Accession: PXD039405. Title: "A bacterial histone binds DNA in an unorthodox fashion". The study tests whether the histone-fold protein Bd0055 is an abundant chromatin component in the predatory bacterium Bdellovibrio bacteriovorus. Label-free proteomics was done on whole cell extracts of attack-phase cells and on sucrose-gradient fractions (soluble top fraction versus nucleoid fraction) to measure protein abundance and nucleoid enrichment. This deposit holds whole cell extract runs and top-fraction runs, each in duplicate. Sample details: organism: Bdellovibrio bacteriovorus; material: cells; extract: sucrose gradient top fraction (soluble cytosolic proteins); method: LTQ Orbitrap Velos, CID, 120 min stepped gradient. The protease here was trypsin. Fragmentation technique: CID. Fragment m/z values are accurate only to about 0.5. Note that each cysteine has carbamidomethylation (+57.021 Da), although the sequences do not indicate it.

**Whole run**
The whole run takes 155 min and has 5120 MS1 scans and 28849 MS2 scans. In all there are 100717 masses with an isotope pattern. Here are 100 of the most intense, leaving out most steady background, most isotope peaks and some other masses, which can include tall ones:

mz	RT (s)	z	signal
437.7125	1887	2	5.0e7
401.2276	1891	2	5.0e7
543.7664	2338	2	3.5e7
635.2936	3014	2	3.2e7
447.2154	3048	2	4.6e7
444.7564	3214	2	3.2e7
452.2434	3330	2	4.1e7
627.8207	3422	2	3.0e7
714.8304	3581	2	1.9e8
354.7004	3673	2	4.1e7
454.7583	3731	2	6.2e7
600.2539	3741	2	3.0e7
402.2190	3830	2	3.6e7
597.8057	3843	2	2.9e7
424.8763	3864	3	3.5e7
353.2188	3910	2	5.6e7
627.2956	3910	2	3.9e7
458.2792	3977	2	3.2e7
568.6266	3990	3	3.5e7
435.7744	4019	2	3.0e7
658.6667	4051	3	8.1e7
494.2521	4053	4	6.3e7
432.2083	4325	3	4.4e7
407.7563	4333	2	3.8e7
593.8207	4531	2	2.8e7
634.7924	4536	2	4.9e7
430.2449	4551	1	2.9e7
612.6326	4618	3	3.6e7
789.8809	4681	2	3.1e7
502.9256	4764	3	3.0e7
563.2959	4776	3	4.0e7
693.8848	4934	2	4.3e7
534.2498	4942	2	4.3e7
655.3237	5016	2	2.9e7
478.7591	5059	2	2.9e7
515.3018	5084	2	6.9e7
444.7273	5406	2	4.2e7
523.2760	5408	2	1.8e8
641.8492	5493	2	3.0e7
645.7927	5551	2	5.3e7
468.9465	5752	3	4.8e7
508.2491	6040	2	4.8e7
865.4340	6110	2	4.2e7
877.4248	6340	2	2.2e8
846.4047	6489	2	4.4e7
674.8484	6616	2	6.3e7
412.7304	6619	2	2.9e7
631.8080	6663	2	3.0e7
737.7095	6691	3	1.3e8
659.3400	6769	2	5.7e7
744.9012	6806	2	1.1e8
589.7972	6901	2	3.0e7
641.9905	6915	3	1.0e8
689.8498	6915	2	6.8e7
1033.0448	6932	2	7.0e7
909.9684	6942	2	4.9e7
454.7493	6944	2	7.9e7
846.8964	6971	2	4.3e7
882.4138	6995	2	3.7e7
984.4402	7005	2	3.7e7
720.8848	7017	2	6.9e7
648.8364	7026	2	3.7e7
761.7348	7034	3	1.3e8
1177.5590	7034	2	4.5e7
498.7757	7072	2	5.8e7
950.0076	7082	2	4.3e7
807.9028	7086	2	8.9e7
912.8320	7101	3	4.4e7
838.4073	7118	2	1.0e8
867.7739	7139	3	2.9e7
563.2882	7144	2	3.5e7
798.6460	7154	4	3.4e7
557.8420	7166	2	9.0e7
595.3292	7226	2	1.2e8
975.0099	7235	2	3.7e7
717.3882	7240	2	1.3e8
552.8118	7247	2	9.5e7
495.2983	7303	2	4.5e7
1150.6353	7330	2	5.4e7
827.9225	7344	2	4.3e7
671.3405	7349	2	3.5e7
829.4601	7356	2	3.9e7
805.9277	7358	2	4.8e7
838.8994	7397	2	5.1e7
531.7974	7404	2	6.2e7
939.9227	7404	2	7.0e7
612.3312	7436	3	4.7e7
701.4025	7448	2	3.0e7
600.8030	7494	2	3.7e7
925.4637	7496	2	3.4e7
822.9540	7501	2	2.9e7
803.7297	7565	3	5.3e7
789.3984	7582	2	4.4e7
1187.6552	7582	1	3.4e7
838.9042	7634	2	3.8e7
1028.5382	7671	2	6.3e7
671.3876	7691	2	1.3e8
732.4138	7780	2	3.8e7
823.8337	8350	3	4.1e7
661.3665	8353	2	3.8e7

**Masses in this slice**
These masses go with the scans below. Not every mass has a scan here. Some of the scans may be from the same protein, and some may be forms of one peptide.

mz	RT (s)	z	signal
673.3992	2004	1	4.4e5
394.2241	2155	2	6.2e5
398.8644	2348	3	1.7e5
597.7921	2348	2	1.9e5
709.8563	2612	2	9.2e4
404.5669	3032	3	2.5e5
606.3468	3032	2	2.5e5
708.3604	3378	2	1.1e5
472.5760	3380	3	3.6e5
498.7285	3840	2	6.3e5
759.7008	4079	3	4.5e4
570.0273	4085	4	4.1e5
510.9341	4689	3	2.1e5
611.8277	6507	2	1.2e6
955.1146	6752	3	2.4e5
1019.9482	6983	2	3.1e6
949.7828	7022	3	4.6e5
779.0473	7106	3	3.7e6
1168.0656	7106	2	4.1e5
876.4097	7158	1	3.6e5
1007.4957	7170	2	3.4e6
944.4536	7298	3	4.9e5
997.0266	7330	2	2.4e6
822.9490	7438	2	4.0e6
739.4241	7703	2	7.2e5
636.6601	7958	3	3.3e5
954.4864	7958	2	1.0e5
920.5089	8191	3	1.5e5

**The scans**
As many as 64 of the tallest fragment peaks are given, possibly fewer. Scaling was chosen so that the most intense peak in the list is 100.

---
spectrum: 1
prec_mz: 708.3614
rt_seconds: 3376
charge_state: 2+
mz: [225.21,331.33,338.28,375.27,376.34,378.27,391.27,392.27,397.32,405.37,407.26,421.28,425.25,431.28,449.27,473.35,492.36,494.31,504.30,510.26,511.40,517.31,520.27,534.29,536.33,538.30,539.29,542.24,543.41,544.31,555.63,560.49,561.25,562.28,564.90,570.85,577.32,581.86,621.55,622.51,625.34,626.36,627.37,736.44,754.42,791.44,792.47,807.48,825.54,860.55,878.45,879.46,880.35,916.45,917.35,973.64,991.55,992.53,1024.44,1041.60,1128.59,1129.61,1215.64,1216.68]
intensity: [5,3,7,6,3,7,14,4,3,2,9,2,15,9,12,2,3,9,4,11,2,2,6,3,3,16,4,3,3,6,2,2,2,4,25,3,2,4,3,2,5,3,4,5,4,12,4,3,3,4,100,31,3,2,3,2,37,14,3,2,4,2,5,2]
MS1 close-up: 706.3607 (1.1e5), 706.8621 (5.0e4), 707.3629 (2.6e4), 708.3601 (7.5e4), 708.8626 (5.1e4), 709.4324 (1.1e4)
Likeliest peptide: SISHISEASELSR - 0.99
Protein: Biopterin-dependent aromatic amino acid hydroxylase family profile domain-containing protein (Bd3537, Q6MHK4)
Fragment annotation:
m/z 375.27: y3
m/z 397.32: a4
m/z 407.26: b4-18
m/z 425.25: b4
m/z 504.30: y4
m/z 510.26: a5
m/z 520.27: b5-18
m/z 538.30: b5
m/z 539.29: b5 isotope
m/z 564.90: y10(2+)
m/z 625.34: b6
m/z 626.36: b6 isotope
m/z 736.44: b7-18
m/z 754.42: b7
m/z 791.44: y7
m/z 792.47: y7 isotope
m/z 807.48: b8-18
m/z 825.54: b8
m/z 878.45: y8
m/z 879.46: y8 isotope
m/z 991.55: y9
m/z 992.53: y9 isotope
m/z 1041.60: b10
m/z 1128.59: y10
m/z 1129.61: y10 isotope
m/z 1215.64: y11
m/z 1216.68: y11 isotope

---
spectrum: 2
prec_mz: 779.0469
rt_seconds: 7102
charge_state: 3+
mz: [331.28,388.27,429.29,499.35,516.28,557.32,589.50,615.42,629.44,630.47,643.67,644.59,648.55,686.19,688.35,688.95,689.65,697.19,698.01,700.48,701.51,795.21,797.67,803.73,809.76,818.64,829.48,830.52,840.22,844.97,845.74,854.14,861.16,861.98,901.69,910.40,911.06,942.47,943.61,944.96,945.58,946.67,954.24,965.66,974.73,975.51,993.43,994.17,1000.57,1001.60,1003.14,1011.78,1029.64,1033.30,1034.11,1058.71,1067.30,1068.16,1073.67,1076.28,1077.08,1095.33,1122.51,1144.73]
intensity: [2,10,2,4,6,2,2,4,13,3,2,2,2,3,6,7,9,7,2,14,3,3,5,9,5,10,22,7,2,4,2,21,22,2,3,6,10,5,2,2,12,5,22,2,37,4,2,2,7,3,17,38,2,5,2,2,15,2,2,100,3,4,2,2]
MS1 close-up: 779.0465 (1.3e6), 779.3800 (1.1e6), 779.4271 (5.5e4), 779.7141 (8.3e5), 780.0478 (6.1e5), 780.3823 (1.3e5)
Likeliest peptide: AIEDWDQYRESLEALQGPSK - 0.99
Protein: Malate dehydrogenase (mdh, Q6MM15)
Fragment annotation:
m/z 331.28: y3
m/z 388.27: y4
m/z 429.29: b4
m/z 499.35: y5-17
m/z 516.28: y5
m/z 615.42: b5
m/z 629.44: y6
m/z 630.47: y6 isotope
m/z 688.35: b11-18(2+)
m/z 700.48: y7
m/z 701.51: y7 isotope
m/z 803.73: y14(2+)
m/z 818.64: b13(2+)
m/z 829.48: y8
m/z 830.52: y8 isotope
m/z 844.97: b14-18(2+)
m/z 854.14: b14(2+)
m/z 861.16: y15(2+)
m/z 910.40: b15(2+)
m/z 942.47: y9
m/z 943.61: y9 isotope
m/z 954.24: y16(2+)
m/z 974.73: b16(2+)
m/z 993.43: a8
m/z 1003.14: b17(2+)
m/z 1011.78: y17(2+)
m/z 1029.64: y10
m/z 1076.28: y18(2+)

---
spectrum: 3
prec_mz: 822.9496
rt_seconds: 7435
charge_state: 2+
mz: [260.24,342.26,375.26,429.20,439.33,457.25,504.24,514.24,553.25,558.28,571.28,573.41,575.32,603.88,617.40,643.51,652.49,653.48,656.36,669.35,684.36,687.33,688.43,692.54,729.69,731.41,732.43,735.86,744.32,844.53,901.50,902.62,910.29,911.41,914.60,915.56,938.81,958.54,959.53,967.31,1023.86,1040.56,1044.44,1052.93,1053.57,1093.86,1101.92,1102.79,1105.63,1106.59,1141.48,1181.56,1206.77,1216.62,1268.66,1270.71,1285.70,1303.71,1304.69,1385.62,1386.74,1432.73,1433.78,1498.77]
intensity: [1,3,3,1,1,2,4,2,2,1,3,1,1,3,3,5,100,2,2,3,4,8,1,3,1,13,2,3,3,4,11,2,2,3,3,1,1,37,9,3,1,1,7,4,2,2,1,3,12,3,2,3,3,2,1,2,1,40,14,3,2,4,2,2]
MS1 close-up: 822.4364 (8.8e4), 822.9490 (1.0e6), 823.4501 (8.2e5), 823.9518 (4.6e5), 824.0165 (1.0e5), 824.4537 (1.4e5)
Likeliest peptide: VLEPTFGGINLEDIK - 0.99
Protein: Malate dehydrogenase (mdh, Q6MM15)
Fragment annotation:
m/z 260.24: y2
m/z 342.26: b3
m/z 375.26: y3
m/z 504.24: y4
m/z 553.25: y10(2+)
m/z 603.88: y11(2+)
m/z 617.40: y5
m/z 643.51: y12-18(2+)
m/z 652.49: y12(2+)
m/z 669.35: b6-18
m/z 687.33: b6
m/z 688.43: b6 isotope
m/z 731.41: y6
m/z 732.43: y6 isotope
m/z 744.32: b7
m/z 844.53: y7
m/z 901.50: y8
m/z 902.62: y8 isotope
m/z 914.60: b9
m/z 915.56: b9 isotope
m/z 958.54: y9
m/z 959.53: y9 isotope
m/z 1105.63: y10
m/z 1106.59: y10 isotope
m/z 1206.77: y11
m/z 1270.71: b12
m/z 1285.70: y12-18
m/z 1303.71: y12
m/z 1304.69: y12 isotope
m/z 1385.62: b13
m/z 1386.74: b13 isotope
m/z 1432.73: y13
m/z 1433.78: y13 isotope
m/z 1498.77: b14

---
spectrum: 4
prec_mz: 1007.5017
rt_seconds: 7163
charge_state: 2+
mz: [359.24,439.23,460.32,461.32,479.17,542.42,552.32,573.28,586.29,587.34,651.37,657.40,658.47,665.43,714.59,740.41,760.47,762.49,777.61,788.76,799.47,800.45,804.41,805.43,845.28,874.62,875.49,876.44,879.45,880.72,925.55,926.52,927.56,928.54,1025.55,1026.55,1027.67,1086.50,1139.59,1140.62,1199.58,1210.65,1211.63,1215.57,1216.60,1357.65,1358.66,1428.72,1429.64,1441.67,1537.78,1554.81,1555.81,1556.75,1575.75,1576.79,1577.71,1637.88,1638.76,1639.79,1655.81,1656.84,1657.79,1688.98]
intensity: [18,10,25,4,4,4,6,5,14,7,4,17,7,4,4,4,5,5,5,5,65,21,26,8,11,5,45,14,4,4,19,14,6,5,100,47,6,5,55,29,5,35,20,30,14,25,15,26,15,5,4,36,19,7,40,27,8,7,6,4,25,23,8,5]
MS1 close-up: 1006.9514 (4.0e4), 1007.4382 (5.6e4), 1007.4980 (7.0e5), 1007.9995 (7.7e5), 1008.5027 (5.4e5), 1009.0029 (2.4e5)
Likeliest peptide: DPIIFAM(+15.99)ANPEPEITPDK - 0.99
Protein: Malate dehydrogenase (mdh, Q6MM15)
Fragment annotation:
m/z 359.24: y3
m/z 439.23: b4
m/z 460.32: y4
m/z 461.32: y4 isotope
m/z 573.28: y5
m/z 586.29: b5
m/z 587.34: b5 isotope
m/z 657.40: b6
m/z 658.47: b6 isotope
m/z 799.47: y7
m/z 800.45: y7 isotope
m/z 804.41: b7
m/z 805.43: b7 isotope
m/z 845.28: y15(2+)
m/z 875.49: b8
m/z 876.44: b8 isotope
m/z 928.54: y8
m/z 1025.55: y9
m/z 1026.55: y9 isotope
m/z 1086.50: b10
m/z 1139.59: y10
m/z 1140.62: y10 isotope
m/z 1210.65: y11
m/z 1211.63: y11 isotope
m/z 1215.57: b11
m/z 1216.60: b11 isotope
m/z 1357.65: y12
m/z 1358.66: y12 isotope
m/z 1428.72: y13
m/z 1429.64: y13 isotope
m/z 1441.67: b13
m/z 1537.78: b14-17
m/z 1554.81: b14
m/z 1555.81: b14 isotope
m/z 1575.75: y14
m/z 1576.79: y14 isotope
m/z 1637.88: b15-18
m/z 1655.81: b15
m/z 1656.84: b15 isotope
m/z 1688.98: y15

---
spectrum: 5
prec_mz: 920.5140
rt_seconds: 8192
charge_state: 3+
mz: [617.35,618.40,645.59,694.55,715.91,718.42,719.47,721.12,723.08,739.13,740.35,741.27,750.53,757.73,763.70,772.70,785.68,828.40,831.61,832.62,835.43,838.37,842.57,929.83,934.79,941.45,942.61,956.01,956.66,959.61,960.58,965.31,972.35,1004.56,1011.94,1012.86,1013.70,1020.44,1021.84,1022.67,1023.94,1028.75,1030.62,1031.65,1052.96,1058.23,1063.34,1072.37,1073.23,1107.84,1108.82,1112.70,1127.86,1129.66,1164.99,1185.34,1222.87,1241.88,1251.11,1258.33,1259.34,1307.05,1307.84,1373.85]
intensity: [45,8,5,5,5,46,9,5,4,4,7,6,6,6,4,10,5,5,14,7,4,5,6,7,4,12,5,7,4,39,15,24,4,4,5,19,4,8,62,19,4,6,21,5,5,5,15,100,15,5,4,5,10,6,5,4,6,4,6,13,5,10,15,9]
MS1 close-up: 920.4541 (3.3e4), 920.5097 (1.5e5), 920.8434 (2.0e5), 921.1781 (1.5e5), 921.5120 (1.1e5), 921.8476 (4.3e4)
Likeliest peptide: TLTEALRGADVFVGLSVAGALTPEMLK - 0.90
Protein: Malate dehydrogenase (mdh, Q6MM15)
Fragment annotation:
m/z 617.35: y5
m/z 618.40: y5 isotope
m/z 718.42: y6
m/z 719.47: y6 isotope
m/z 772.70: b15(2+)
m/z 831.61: y7
m/z 832.62: y7 isotope
m/z 842.57: b8
m/z 959.61: y9
m/z 960.58: y9 isotope
m/z 965.31: b20(2+)
m/z 1012.86: b21-18(2+)
m/z 1021.84: b21(2+)
m/z 1028.75: b10
m/z 1030.62: y10
m/z 1031.65: y10 isotope
m/z 1063.34: b22-18(2+)
m/z 1072.37: b22(2+)
m/z 1112.70: y11-17
m/z 1129.66: y11
m/z 1185.34: b24(2+)
m/z 1222.87: y24(2+)
m/z 1373.85: b13

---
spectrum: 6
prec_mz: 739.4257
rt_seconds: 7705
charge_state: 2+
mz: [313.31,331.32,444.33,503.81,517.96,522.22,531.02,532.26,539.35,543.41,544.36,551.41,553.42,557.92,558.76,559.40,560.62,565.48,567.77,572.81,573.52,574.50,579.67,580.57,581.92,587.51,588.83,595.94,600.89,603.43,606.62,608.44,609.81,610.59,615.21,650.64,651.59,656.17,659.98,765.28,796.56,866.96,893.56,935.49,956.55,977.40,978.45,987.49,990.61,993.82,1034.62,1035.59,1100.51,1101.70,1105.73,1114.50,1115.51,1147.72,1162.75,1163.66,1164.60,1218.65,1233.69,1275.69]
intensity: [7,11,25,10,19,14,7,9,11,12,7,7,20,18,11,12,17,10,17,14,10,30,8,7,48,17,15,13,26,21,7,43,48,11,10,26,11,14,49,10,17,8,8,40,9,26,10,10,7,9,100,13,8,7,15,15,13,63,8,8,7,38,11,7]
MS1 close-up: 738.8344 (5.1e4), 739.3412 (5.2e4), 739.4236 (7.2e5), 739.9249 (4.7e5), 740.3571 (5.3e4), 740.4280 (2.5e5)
Likeliest peptide: THGLIQDGLVLAGAL - 0.99
Protein: Biopterin-dependent aromatic amino acid hydroxylase family profile domain-containing protein (Bd3537, Q6MHK4)
Fragment annotation:
m/z 313.31: y4-18
m/z 331.32: y4
m/z 444.33: y5
m/z 522.22: b5
m/z 543.41: y6
m/z 574.50: b11(2+)
m/z 609.81: b12(2+)
m/z 650.64: b6
m/z 651.59: b6 isotope
m/z 765.28: b7
m/z 935.49: b9
m/z 956.55: y10
m/z 1034.62: b10
m/z 1035.59: b10 isotope
m/z 1147.72: b11
m/z 1218.65: b12
m/z 1275.69: b13

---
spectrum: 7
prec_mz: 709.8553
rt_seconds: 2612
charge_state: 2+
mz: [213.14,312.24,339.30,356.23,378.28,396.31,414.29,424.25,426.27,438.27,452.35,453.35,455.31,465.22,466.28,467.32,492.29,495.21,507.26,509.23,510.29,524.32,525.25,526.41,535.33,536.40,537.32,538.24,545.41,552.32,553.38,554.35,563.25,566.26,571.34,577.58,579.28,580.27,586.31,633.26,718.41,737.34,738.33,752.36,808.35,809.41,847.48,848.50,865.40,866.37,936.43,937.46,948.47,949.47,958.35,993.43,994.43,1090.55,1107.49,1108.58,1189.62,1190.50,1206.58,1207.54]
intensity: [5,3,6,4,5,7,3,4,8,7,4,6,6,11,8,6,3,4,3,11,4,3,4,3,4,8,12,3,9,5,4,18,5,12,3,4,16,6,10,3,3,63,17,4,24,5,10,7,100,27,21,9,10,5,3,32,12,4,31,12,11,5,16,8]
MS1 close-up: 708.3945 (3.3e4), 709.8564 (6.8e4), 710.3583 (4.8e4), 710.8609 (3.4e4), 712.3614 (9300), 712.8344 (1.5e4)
Likeliest peptide: IVVNGAGASANSCAK - 0.99
Protein: Malate dehydrogenase (mdh, Q6MM15)
Fragment annotation:
m/z 213.14: b2
m/z 312.24: b3
m/z 378.28: y3
m/z 426.27: b4
m/z 455.31: a5
m/z 465.22: y4
m/z 536.40: b6-18
m/z 537.32: b6-17
m/z 538.24: b6-17 isotope
m/z 545.41: y12-18(2+)
m/z 554.35: b6
m/z 579.28: y5
m/z 580.27: y5 isotope
m/z 633.26: y6-17
m/z 737.34: y7
m/z 738.33: y7 isotope
m/z 752.36: b9-17
m/z 808.35: y8
m/z 809.41: y8 isotope
m/z 847.48: y9-18
m/z 848.50: y9-18 isotope
m/z 865.40: y9
m/z 866.37: y9 isotope
m/z 936.43: y10
m/z 993.43: y11
m/z 994.43: y11 isotope
m/z 1090.55: y12-17
m/z 1107.49: y12
m/z 1108.58: y12 isotope
m/z 1189.62: y13-17
m/z 1190.50: y13-17 isotope
m/z 1206.58: y13
m/z 1207.54: y13 isotope

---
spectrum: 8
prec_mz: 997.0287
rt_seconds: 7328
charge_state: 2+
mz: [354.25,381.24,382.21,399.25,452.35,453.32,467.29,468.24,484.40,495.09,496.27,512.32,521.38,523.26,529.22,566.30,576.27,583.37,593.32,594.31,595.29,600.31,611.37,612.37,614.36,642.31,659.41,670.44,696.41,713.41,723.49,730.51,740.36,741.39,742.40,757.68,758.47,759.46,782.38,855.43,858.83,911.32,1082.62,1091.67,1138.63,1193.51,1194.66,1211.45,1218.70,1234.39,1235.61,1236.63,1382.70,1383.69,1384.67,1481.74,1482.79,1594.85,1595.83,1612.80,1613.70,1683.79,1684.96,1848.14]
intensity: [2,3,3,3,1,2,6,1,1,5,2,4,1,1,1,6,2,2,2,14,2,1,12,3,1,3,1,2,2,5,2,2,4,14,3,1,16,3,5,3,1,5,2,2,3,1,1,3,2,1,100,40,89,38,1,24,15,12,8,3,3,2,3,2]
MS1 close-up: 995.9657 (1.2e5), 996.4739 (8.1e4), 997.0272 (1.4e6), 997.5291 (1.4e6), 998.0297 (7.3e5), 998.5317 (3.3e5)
Likeliest peptide: GGANVLVFPNLESSNIAYK - 0.99
Protein: Malate dehydrogenase (mdh, Q6MM15)
Fragment annotation:
m/z 382.21: b5-17
m/z 399.25: b5
m/z 512.32: b6
m/z 593.32: b7-18
m/z 594.31: b7-17
m/z 595.29: b7-17 isotope
m/z 611.37: b7
m/z 612.37: b7 isotope
m/z 740.36: b8-18
m/z 741.39: b8-17
m/z 742.40: b8-17 isotope
m/z 758.47: b8
m/z 759.46: b8 isotope
m/z 782.38: y7
m/z 855.43: b9
m/z 911.32: y8
m/z 1082.62: b11
m/z 1138.63: y10
m/z 1194.66: b12-17
m/z 1235.61: y11
m/z 1236.63: y11 isotope
m/z 1382.70: y12
m/z 1383.69: y12 isotope
m/z 1481.74: y13
m/z 1482.79: y13 isotope
m/z 1594.85: y14
m/z 1612.80: b16
m/z 1613.70: b16 isotope
m/z 1683.79: b17

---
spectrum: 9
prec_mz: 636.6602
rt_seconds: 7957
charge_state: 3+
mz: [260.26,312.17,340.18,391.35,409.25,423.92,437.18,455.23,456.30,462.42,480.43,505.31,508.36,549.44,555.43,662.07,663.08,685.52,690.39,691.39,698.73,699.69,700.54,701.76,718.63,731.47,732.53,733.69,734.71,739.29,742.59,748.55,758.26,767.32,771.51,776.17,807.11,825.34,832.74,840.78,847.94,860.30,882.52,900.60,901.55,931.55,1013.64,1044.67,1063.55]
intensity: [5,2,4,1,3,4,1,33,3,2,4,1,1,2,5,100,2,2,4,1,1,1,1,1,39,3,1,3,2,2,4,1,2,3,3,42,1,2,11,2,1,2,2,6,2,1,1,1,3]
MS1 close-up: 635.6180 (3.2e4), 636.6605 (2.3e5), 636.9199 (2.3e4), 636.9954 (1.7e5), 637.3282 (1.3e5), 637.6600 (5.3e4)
Likeliest peptide: EDLDLYEAIRDLSDIK - 0.99
Protein: Biopterin-dependent aromatic amino acid hydroxylase family profile domain-containing protein (Bd3537, Q6MHK4)
Fragment annotation:
m/z 260.26: y2
m/z 340.18: b3-18
m/z 423.92: y7(2+)
m/z 455.23: b4-18
m/z 456.30: b4-18 isotope
m/z 462.42: y4
m/z 480.43: y8(2+)
m/z 555.43: y14(3+)
m/z 662.07: y11(2+)
m/z 690.39: y6
m/z 691.39: y6 isotope
m/z 718.63: y12(2+)
m/z 731.47: b6-18
m/z 732.53: b6-18 isotope
m/z 776.17: y13(2+)
m/z 832.74: y14(2+)

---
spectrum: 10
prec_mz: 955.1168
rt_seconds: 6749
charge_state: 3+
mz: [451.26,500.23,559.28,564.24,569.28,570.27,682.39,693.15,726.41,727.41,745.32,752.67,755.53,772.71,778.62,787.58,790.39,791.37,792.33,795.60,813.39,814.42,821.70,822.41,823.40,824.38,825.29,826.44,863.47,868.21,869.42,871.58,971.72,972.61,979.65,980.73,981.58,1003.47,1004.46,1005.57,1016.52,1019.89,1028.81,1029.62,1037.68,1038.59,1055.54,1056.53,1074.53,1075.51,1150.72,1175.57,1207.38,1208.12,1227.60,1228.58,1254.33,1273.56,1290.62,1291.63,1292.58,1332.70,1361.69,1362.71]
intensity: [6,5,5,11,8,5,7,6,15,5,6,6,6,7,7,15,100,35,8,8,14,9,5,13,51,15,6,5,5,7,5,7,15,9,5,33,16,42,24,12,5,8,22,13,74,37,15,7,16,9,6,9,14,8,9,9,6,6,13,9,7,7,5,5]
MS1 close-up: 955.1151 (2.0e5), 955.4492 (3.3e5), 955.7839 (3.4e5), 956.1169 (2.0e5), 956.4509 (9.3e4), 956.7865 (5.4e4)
Likeliest peptide: SLRPDLMIEGDM(+15.99)QADTAVNPEIM(+15.99)ER - 0.98
Protein: Malate dehydrogenase (mdh, Q6MM15)
Fragment annotation:
m/z 451.26: y3
m/z 564.24: y4
m/z 569.28: b5
m/z 682.39: b6
m/z 745.32: y13(2+)
m/z 787.58: b14(2+)
m/z 790.39: y6
m/z 791.37: y6 isotope
m/z 813.39: b7
m/z 814.42: b7 isotope
m/z 980.73: b18(2+)
m/z 1003.47: y8
m/z 1004.46: y8 isotope
m/z 1037.68: b19(2+)
m/z 1055.54: b9
m/z 1074.53: y9
m/z 1075.51: y9 isotope
m/z 1150.72: b21(2+)
m/z 1175.57: y10
m/z 1207.38: b22(2+)
m/z 1227.60: b11
m/z 1273.56: y11-17
m/z 1290.62: y11
m/z 1291.63: y11 isotope
m/z 1361.69: y12
m/z 1362.71: y12 isotope

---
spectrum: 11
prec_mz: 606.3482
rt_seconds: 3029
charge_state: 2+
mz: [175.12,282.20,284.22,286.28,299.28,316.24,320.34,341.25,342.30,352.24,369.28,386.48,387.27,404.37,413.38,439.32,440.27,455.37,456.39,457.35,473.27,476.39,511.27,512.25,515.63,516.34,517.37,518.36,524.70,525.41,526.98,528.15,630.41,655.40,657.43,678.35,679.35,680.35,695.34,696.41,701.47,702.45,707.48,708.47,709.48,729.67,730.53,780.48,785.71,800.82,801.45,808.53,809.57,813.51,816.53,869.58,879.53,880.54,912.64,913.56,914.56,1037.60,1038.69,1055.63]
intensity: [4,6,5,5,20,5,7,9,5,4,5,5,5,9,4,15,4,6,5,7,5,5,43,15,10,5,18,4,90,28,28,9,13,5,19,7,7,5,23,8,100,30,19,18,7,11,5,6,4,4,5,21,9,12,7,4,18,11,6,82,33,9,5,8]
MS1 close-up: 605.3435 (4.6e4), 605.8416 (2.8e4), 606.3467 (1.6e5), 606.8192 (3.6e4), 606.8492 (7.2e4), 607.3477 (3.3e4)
Likeliest peptide: AARPDAIIATGR - 0.99
Protein: Malate dehydrogenase (mdh, Q6MM15)
Fragment annotation:
m/z 175.12: y1
m/z 282.20: b3-17
m/z 299.28: b3
m/z 316.24: y3-17
m/z 387.27: y4-17
m/z 404.37: y4
m/z 457.35: y9(2+)
m/z 511.27: b5
m/z 512.25: b5 isotope
m/z 517.37: y5
m/z 518.36: y5 isotope
m/z 630.41: y6
m/z 678.35: b7-17
m/z 695.34: b7
m/z 696.41: b7 isotope
m/z 701.47: y7
m/z 702.45: y7 isotope
m/z 780.48: a8
m/z 808.53: b8
m/z 809.57: b8 isotope
m/z 816.53: y8
m/z 879.53: b9
m/z 880.54: b9 isotope
m/z 913.56: y9
m/z 914.56: y9 isotope
m/z 1037.60: b11
m/z 1038.69: b11 isotope

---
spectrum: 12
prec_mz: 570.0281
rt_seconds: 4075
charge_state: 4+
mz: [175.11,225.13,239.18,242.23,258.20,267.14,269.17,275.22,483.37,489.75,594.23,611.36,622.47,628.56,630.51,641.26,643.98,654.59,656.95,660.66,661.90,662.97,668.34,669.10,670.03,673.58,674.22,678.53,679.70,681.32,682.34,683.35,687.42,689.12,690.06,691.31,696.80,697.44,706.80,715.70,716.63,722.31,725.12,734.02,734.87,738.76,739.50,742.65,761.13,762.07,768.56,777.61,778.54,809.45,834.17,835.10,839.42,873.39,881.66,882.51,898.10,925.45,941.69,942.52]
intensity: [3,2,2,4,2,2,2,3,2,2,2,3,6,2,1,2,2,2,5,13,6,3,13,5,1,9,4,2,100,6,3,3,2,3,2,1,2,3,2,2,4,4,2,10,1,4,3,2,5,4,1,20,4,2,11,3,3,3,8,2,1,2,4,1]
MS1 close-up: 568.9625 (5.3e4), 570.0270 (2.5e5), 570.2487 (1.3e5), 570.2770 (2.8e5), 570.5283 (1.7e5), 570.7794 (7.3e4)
Likeliest peptide: LQGPSQLSYQDHELPGHDQK - 0.99
Protein: Biopterin-dependent aromatic amino acid hydroxylase family profile domain-containing protein (Bd3537, Q6MHK4)
Fragment annotation:
m/z 242.23: b2
m/z 275.22: y2
m/z 611.36: b6
m/z 660.66: y17(3+)
m/z 668.34: b18(3+)
m/z 673.58: y18-18(3+)
m/z 679.70: y18(3+)
m/z 681.32: y6
m/z 682.34: y6 isotope
m/z 734.02: y12(2+)
m/z 777.61: y13(2+)
m/z 834.17: y14(2+)
m/z 941.69: y16(2+)

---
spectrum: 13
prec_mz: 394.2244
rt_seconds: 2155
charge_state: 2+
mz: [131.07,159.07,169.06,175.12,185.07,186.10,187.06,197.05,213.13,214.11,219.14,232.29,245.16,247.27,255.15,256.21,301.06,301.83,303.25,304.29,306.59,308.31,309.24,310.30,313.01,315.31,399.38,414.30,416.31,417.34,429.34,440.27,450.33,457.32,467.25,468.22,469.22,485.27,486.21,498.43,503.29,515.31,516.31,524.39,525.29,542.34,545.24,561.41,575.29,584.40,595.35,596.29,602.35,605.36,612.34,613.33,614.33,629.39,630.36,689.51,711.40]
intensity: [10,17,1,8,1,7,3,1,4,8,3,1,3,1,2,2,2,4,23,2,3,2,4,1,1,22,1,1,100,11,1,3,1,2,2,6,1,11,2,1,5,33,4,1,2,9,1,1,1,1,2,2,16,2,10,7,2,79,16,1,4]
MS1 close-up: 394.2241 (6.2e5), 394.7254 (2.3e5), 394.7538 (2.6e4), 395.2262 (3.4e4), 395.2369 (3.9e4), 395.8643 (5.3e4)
Likeliest peptide: SANVLQR - 0.99
Protein: Malate dehydrogenase (mdh, Q6MM15)
Fragment annotation:
m/z 131.07: a2
m/z 159.07: b2
m/z 175.12: y1
m/z 245.16: a3
m/z 303.25: y2
m/z 315.31: y5(2+)
m/z 416.31: y3
m/z 417.34: y3 isotope
m/z 467.25: b5-18
m/z 468.22: b5-17
m/z 469.22: b5-17 isotope
m/z 485.27: b5
m/z 486.21: b5 isotope
m/z 515.31: y4
m/z 516.31: y4 isotope
m/z 596.29: b6-17
m/z 612.34: y5-17
m/z 613.33: b6
m/z 614.33: b6 isotope
m/z 629.39: y5
m/z 630.36: y5 isotope

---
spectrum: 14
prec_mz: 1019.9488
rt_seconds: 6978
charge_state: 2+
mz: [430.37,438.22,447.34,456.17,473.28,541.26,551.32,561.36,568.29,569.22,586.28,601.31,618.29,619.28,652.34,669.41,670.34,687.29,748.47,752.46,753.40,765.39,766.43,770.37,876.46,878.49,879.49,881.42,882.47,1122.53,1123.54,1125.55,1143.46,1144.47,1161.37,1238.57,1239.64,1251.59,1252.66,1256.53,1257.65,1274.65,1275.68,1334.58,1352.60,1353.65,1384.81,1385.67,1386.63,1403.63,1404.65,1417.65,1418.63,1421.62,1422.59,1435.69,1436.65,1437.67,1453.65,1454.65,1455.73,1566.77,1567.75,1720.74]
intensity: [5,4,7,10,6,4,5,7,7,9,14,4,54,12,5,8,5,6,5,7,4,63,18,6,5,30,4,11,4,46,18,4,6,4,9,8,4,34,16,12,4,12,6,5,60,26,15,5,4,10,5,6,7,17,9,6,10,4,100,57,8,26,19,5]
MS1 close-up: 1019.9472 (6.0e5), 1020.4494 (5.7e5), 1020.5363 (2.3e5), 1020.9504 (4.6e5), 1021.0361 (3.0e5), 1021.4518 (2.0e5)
Likeliest peptide: unknown

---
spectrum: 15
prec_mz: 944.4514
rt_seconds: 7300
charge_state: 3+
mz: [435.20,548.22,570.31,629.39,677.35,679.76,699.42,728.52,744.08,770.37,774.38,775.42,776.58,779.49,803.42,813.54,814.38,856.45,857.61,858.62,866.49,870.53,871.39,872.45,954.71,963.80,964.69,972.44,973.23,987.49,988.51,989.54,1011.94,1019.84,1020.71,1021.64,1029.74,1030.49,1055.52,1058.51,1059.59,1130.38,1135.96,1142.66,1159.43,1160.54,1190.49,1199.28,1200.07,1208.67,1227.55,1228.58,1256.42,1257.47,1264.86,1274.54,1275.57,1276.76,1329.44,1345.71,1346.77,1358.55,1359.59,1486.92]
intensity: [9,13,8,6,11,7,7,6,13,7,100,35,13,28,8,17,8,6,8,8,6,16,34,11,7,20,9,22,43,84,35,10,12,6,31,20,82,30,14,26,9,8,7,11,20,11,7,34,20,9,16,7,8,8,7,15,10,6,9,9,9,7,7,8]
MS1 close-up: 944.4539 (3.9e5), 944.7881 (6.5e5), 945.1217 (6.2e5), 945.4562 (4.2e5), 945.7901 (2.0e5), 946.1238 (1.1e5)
Relative to scan 10, this peptide measures about 32.00 Da lighter. The peaks in common include that scan's b7, b9 and b11.
Likeliest peptide: SLRPDLMIEGDMQADTAVNPEIMER - 0.99
Protein: Malate dehydrogenase (mdh, Q6MM15)
Fragment annotation:
m/z 435.20: y3
m/z 548.22: y4
m/z 677.35: y5
m/z 679.76: b12(2+)
m/z 728.52: y13-18(2+)
m/z 744.08: b13(2+)
m/z 770.37: b14-18(2+)
m/z 774.38: y6
m/z 775.42: y6 isotope
m/z 779.49: b14(2+)
m/z 813.54: b7
m/z 814.38: b7 isotope
m/z 871.39: y7-17
m/z 872.45: y7-17 isotope
m/z 972.44: b18(2+)
m/z 987.49: y8
m/z 988.51: y8 isotope
m/z 1020.71: b19-18(2+)
m/z 1029.74: b19(2+)
m/z 1055.52: b9
m/z 1058.51: y9
m/z 1059.59: y9 isotope
m/z 1142.66: b21(2+)
m/z 1159.43: y10
m/z 1160.54: y10 isotope
m/z 1199.28: b22(2+)
m/z 1227.55: b11
m/z 1228.58: b11 isotope
m/z 1264.86: b23(2+)
m/z 1274.54: y11
m/z 1275.57: y11 isotope
m/z 1329.44: b24(2+)
m/z 1345.71: y12
m/z 1346.77: y12 isotope
m/z 1358.55: b12
m/z 1359.59: b12 isotope

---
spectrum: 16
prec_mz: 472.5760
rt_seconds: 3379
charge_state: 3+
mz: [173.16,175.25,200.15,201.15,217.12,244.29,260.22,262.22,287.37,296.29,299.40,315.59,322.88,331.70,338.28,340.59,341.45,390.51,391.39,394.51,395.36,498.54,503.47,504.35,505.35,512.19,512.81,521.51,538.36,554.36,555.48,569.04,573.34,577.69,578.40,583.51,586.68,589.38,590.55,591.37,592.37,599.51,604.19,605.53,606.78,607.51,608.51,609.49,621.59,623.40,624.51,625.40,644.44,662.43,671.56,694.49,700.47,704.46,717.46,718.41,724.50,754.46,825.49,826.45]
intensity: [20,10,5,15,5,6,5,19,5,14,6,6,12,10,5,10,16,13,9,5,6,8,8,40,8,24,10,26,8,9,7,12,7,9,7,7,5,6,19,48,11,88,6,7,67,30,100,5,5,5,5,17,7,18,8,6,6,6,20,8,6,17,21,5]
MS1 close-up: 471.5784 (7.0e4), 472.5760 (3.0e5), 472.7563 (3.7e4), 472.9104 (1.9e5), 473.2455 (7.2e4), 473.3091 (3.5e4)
Same neutral mass as scan 1, at another charge and at about the same time. Shared peaks include that scan's b5, b6, b7, b8 and y4.
Likeliest peptide: SISHISEASELSR - 0.99
Protein: Biopterin-dependent aromatic amino acid hydroxylase family profile domain-containing protein (Bd3537, Q6MHK4)
Fragment annotation:
m/z 173.16: a2
m/z 175.25: y1
m/z 201.15: b2
m/z 260.22: a3
m/z 262.22: y2
m/z 296.29: y5(2+)
m/z 322.88: y6-18(2+)
m/z 331.70: y6(2+)
m/z 504.35: y4
m/z 505.35: y4 isotope
m/z 521.51: b10(2+)
m/z 538.36: b5
m/z 569.04: b11-18(2+)
m/z 573.34: y5-18
m/z 591.37: y5
m/z 592.37: y5 isotope
m/z 599.51: y11-18(2+)
m/z 608.51: y11(2+)
m/z 621.59: b12(2+)
m/z 625.40: b6
m/z 644.44: y6-18
m/z 662.43: y6
m/z 754.46: b7
m/z 825.49: b8
m/z 826.45: b8 isotope

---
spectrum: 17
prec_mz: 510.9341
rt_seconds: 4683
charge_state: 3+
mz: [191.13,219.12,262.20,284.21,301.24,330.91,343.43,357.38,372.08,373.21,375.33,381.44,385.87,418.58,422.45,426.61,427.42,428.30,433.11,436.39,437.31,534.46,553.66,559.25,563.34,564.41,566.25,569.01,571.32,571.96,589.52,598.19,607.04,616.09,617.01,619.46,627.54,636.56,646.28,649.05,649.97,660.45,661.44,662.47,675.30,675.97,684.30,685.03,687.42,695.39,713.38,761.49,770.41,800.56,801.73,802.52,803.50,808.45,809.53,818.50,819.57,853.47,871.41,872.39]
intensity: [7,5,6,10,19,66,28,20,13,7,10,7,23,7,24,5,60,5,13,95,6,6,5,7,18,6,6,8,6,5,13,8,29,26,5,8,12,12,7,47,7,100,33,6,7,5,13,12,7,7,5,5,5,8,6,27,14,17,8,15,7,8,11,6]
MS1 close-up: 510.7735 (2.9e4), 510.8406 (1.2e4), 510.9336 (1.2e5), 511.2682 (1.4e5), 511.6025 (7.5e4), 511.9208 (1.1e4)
Likeliest peptide: YHAHGFGTPVGFLK - 0.99
Protein: Biopterin-dependent aromatic amino acid hydroxylase family profile domain-containing protein (Bd3537, Q6MHK4)
Fragment annotation:
m/z 301.24: b2
m/z 330.91: y6(2+)
m/z 357.38: b6(2+)
m/z 385.87: b7(2+)
m/z 427.42: b8-18(2+)
m/z 436.39: b8(2+)
m/z 534.46: b10(2+)
m/z 563.34: y5
m/z 564.41: y5 isotope
m/z 566.25: b5
m/z 607.04: y12-18(2+)
m/z 616.09: y12(2+)
m/z 627.54: b12-18(2+)
m/z 636.56: b12(2+)
m/z 660.45: y6
m/z 661.44: y6 isotope
m/z 695.39: b6-18
m/z 713.38: b6
m/z 761.49: y7
m/z 770.41: b7
m/z 818.50: y8
m/z 819.57: y8 isotope
m/z 871.41: b8
m/z 872.39: b8 isotope

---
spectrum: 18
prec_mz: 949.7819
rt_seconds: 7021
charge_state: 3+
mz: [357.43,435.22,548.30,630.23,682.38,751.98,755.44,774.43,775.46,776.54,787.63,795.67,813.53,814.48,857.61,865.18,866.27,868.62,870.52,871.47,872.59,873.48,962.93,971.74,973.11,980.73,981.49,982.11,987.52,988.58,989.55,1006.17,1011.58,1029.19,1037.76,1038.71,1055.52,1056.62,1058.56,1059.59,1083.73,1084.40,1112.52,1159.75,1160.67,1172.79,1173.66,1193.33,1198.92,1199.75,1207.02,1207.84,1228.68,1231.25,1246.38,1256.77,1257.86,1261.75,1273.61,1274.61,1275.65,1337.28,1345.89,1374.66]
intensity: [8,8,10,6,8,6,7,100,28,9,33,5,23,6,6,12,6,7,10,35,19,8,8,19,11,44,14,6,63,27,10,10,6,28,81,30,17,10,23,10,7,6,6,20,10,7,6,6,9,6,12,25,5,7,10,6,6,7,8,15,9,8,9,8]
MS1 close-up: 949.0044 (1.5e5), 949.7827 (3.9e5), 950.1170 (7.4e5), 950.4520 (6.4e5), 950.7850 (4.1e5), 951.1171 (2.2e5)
Against scan 10, the neutral mass is about 16.00 Da lighter. Recurring here: that scan's b6, b7, b9, b14(2+), b18(2+), b19(2+) and b22(2+). Moved by the same mass: scan 10's y3 to 435.22, y4 to 548.30, y6 to 774.43, y8 to 987.52, y9 to 1058.56.
Likeliest peptide: SLRPDLMIEGDM(+15.99)QADTAVNPEIMER - 0.98
Protein: Malate dehydrogenase (mdh, Q6MM15)
Fragment annotation:
m/z 435.22: y3
m/z 548.30: y4
m/z 682.38: b6
m/z 751.98: b13(2+)
m/z 774.43: y6
m/z 775.46: y6 isotope
m/z 787.63: b14(2+)
m/z 813.53: b7
m/z 814.48: b7 isotope
m/z 868.62: y15(2+)
m/z 870.52: y7-18
m/z 871.47: y7-17
m/z 872.59: y7-17 isotope
m/z 980.73: b18(2+)
m/z 987.52: y8
m/z 988.58: y8 isotope
m/z 1037.76: b19(2+)
m/z 1055.52: b9
m/z 1056.62: b9 isotope
m/z 1058.56: y9
m/z 1059.59: y9 isotope
m/z 1083.73: y19(2+)
m/z 1112.52: b10
m/z 1159.75: y10
m/z 1160.67: y10 isotope
m/z 1207.02: b22(2+)
m/z 1246.38: y22(2+)
m/z 1274.61: y11
m/z 1275.65: y11 isotope
m/z 1337.28: b24(2+)
m/z 1374.66: b12

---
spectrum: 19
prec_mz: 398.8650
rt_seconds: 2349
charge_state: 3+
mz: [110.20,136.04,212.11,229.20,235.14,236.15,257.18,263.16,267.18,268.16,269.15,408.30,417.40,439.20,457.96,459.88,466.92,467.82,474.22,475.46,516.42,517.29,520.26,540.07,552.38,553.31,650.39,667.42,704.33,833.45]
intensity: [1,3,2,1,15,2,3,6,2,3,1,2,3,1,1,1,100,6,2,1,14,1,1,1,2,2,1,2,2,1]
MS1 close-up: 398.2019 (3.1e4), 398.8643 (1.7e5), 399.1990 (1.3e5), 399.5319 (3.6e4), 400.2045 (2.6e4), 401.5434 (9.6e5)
Likeliest peptide: YVVEQHYEK - 0.99
Protein: Biopterin-dependent aromatic amino acid hydroxylase family profile domain-containing protein (Bd3537, Q6MHK4)
Fragment annotation:
m/z 235.14: a2
m/z 263.16: b2
m/z 408.30: y6-18(2+)
m/z 417.40: y6(2+)
m/z 466.92: y7(2+)
m/z 516.42: y8(2+)

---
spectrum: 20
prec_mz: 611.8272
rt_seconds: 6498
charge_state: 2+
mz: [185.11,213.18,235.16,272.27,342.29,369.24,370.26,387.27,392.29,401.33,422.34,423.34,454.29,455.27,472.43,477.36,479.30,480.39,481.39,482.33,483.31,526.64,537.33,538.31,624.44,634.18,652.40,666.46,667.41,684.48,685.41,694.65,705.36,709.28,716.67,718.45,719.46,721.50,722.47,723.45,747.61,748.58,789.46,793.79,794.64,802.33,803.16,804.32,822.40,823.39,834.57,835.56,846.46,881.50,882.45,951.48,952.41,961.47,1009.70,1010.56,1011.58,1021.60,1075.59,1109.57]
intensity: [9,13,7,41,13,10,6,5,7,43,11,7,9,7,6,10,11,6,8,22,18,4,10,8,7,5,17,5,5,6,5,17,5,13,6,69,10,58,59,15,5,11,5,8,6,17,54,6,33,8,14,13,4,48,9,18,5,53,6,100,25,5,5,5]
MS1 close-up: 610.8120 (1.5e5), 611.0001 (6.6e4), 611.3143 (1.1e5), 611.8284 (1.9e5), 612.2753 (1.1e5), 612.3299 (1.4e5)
Likeliest peptide: IVEYFGIEPR - 0.99
Protein: Malate dehydrogenase (mdh, Q6MM15)
Fragment annotation:
m/z 185.11: a2
m/z 213.18: b2
m/z 272.27: y2
m/z 342.29: b3
m/z 401.33: y3
m/z 477.36: a4
m/z 624.44: a5
m/z 652.40: b5
m/z 709.28: b6
m/z 718.45: y6
m/z 719.46: y6 isotope
m/z 822.40: b7
m/z 823.39: b7 isotope
m/z 881.50: y7
m/z 882.45: y7 isotope
m/z 951.48: b8
m/z 952.41: b8 isotope
m/z 1010.56: y8
m/z 1011.58: y8 isotope
m/z 1109.57: y9

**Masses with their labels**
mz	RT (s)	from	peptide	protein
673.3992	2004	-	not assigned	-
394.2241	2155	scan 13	SANVLQR	mdh
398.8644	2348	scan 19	YVVEQHYEK	Biopterin-dependent aromatic amino acid hydroxylase family profile domain-containing protein (Q6MHK4)
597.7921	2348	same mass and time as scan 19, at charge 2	YVVEQHYEK	Biopterin-dependent aromatic amino acid hydroxylase family profile domain-containing protein (Q6MHK4)
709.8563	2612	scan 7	IVVNGAGASANSCAK	mdh
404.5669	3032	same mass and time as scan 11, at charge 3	AARPDAIIATGR	mdh
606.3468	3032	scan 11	AARPDAIIATGR	mdh
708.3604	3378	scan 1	SISHISEASELSR	Biopterin-dependent aromatic amino acid hydroxylase family profile domain-containing protein (Q6MHK4)
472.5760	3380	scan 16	SISHISEASELSR	Biopterin-dependent aromatic amino acid hydroxylase family profile domain-containing protein (Q6MHK4)
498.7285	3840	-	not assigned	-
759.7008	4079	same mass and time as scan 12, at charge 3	LQGPSQLSYQDHELPGHDQK	Biopterin-dependent aromatic amino acid hydroxylase family profile domain-containing protein (Q6MHK4)
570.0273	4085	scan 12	LQGPSQLSYQDHELPGHDQK	Biopterin-dependent aromatic amino acid hydroxylase family profile domain-containing protein (Q6MHK4)
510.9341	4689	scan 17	YHAHGFGTPVGFLK	Biopterin-dependent aromatic amino acid hydroxylase family profile domain-containing protein (Q6MHK4)
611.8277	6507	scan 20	IVEYFGIEPR	mdh
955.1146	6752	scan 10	SLRPDLMIEGDM(+15.99)QADTAVNPEIM(+15.99)ER	mdh
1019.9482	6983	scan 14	not assigned	-
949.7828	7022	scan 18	SLRPDLMIEGDM(+15.99)QADTAVNPEIMER	mdh
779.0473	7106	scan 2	AIEDWDQYRESLEALQGPSK	mdh
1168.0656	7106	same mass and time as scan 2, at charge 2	AIEDWDQYRESLEALQGPSK	mdh
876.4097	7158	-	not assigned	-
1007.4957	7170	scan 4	DPIIFAM(+15.99)ANPEPEITPDK	mdh
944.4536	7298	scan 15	SLRPDLMIEGDMQADTAVNPEIMER	mdh
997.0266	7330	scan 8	GGANVLVFPNLESSNIAYK	mdh
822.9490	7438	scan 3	VLEPTFGGINLEDIK	mdh
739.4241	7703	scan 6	THGLIQDGLVLAGAL	Biopterin-dependent aromatic amino acid hydroxylase family profile domain-containing protein (Q6MHK4)
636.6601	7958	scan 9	EDLDLYEAIRDLSDIK	Biopterin-dependent aromatic amino acid hydroxylase family profile domain-containing protein (Q6MHK4)
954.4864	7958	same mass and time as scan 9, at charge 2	EDLDLYEAIRDLSDIK	Biopterin-dependent aromatic amino acid hydroxylase family profile domain-containing protein (Q6MHK4)
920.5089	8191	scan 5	TLTEALRGADVFVGLSVAGALTPEMLK	mdh

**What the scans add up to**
- Scans 1, 6, 9, 12, 16, 17 and 19: 6 peptides of Biopterin-dependent aromatic amino acid hydroxylase family profile domain-containing protein (Bd3537, Q6MHK4). These scans cover residues 13-21, 156-171, 194-206, 338-371 and 566-580 of its 580 residues.
- Scans 2, 3, 4, 5, 7, 8, 10, 11, 13, 15, 18 and 20: 10 peptides of Malate dehydrogenase (mdh, Q6MM15). These scans cover residues 15-29, 80-94, 138-164, 169-186, 189-200, 298-317, 511-520, 548-572, 581-599 and 620-626 of its 657 residues.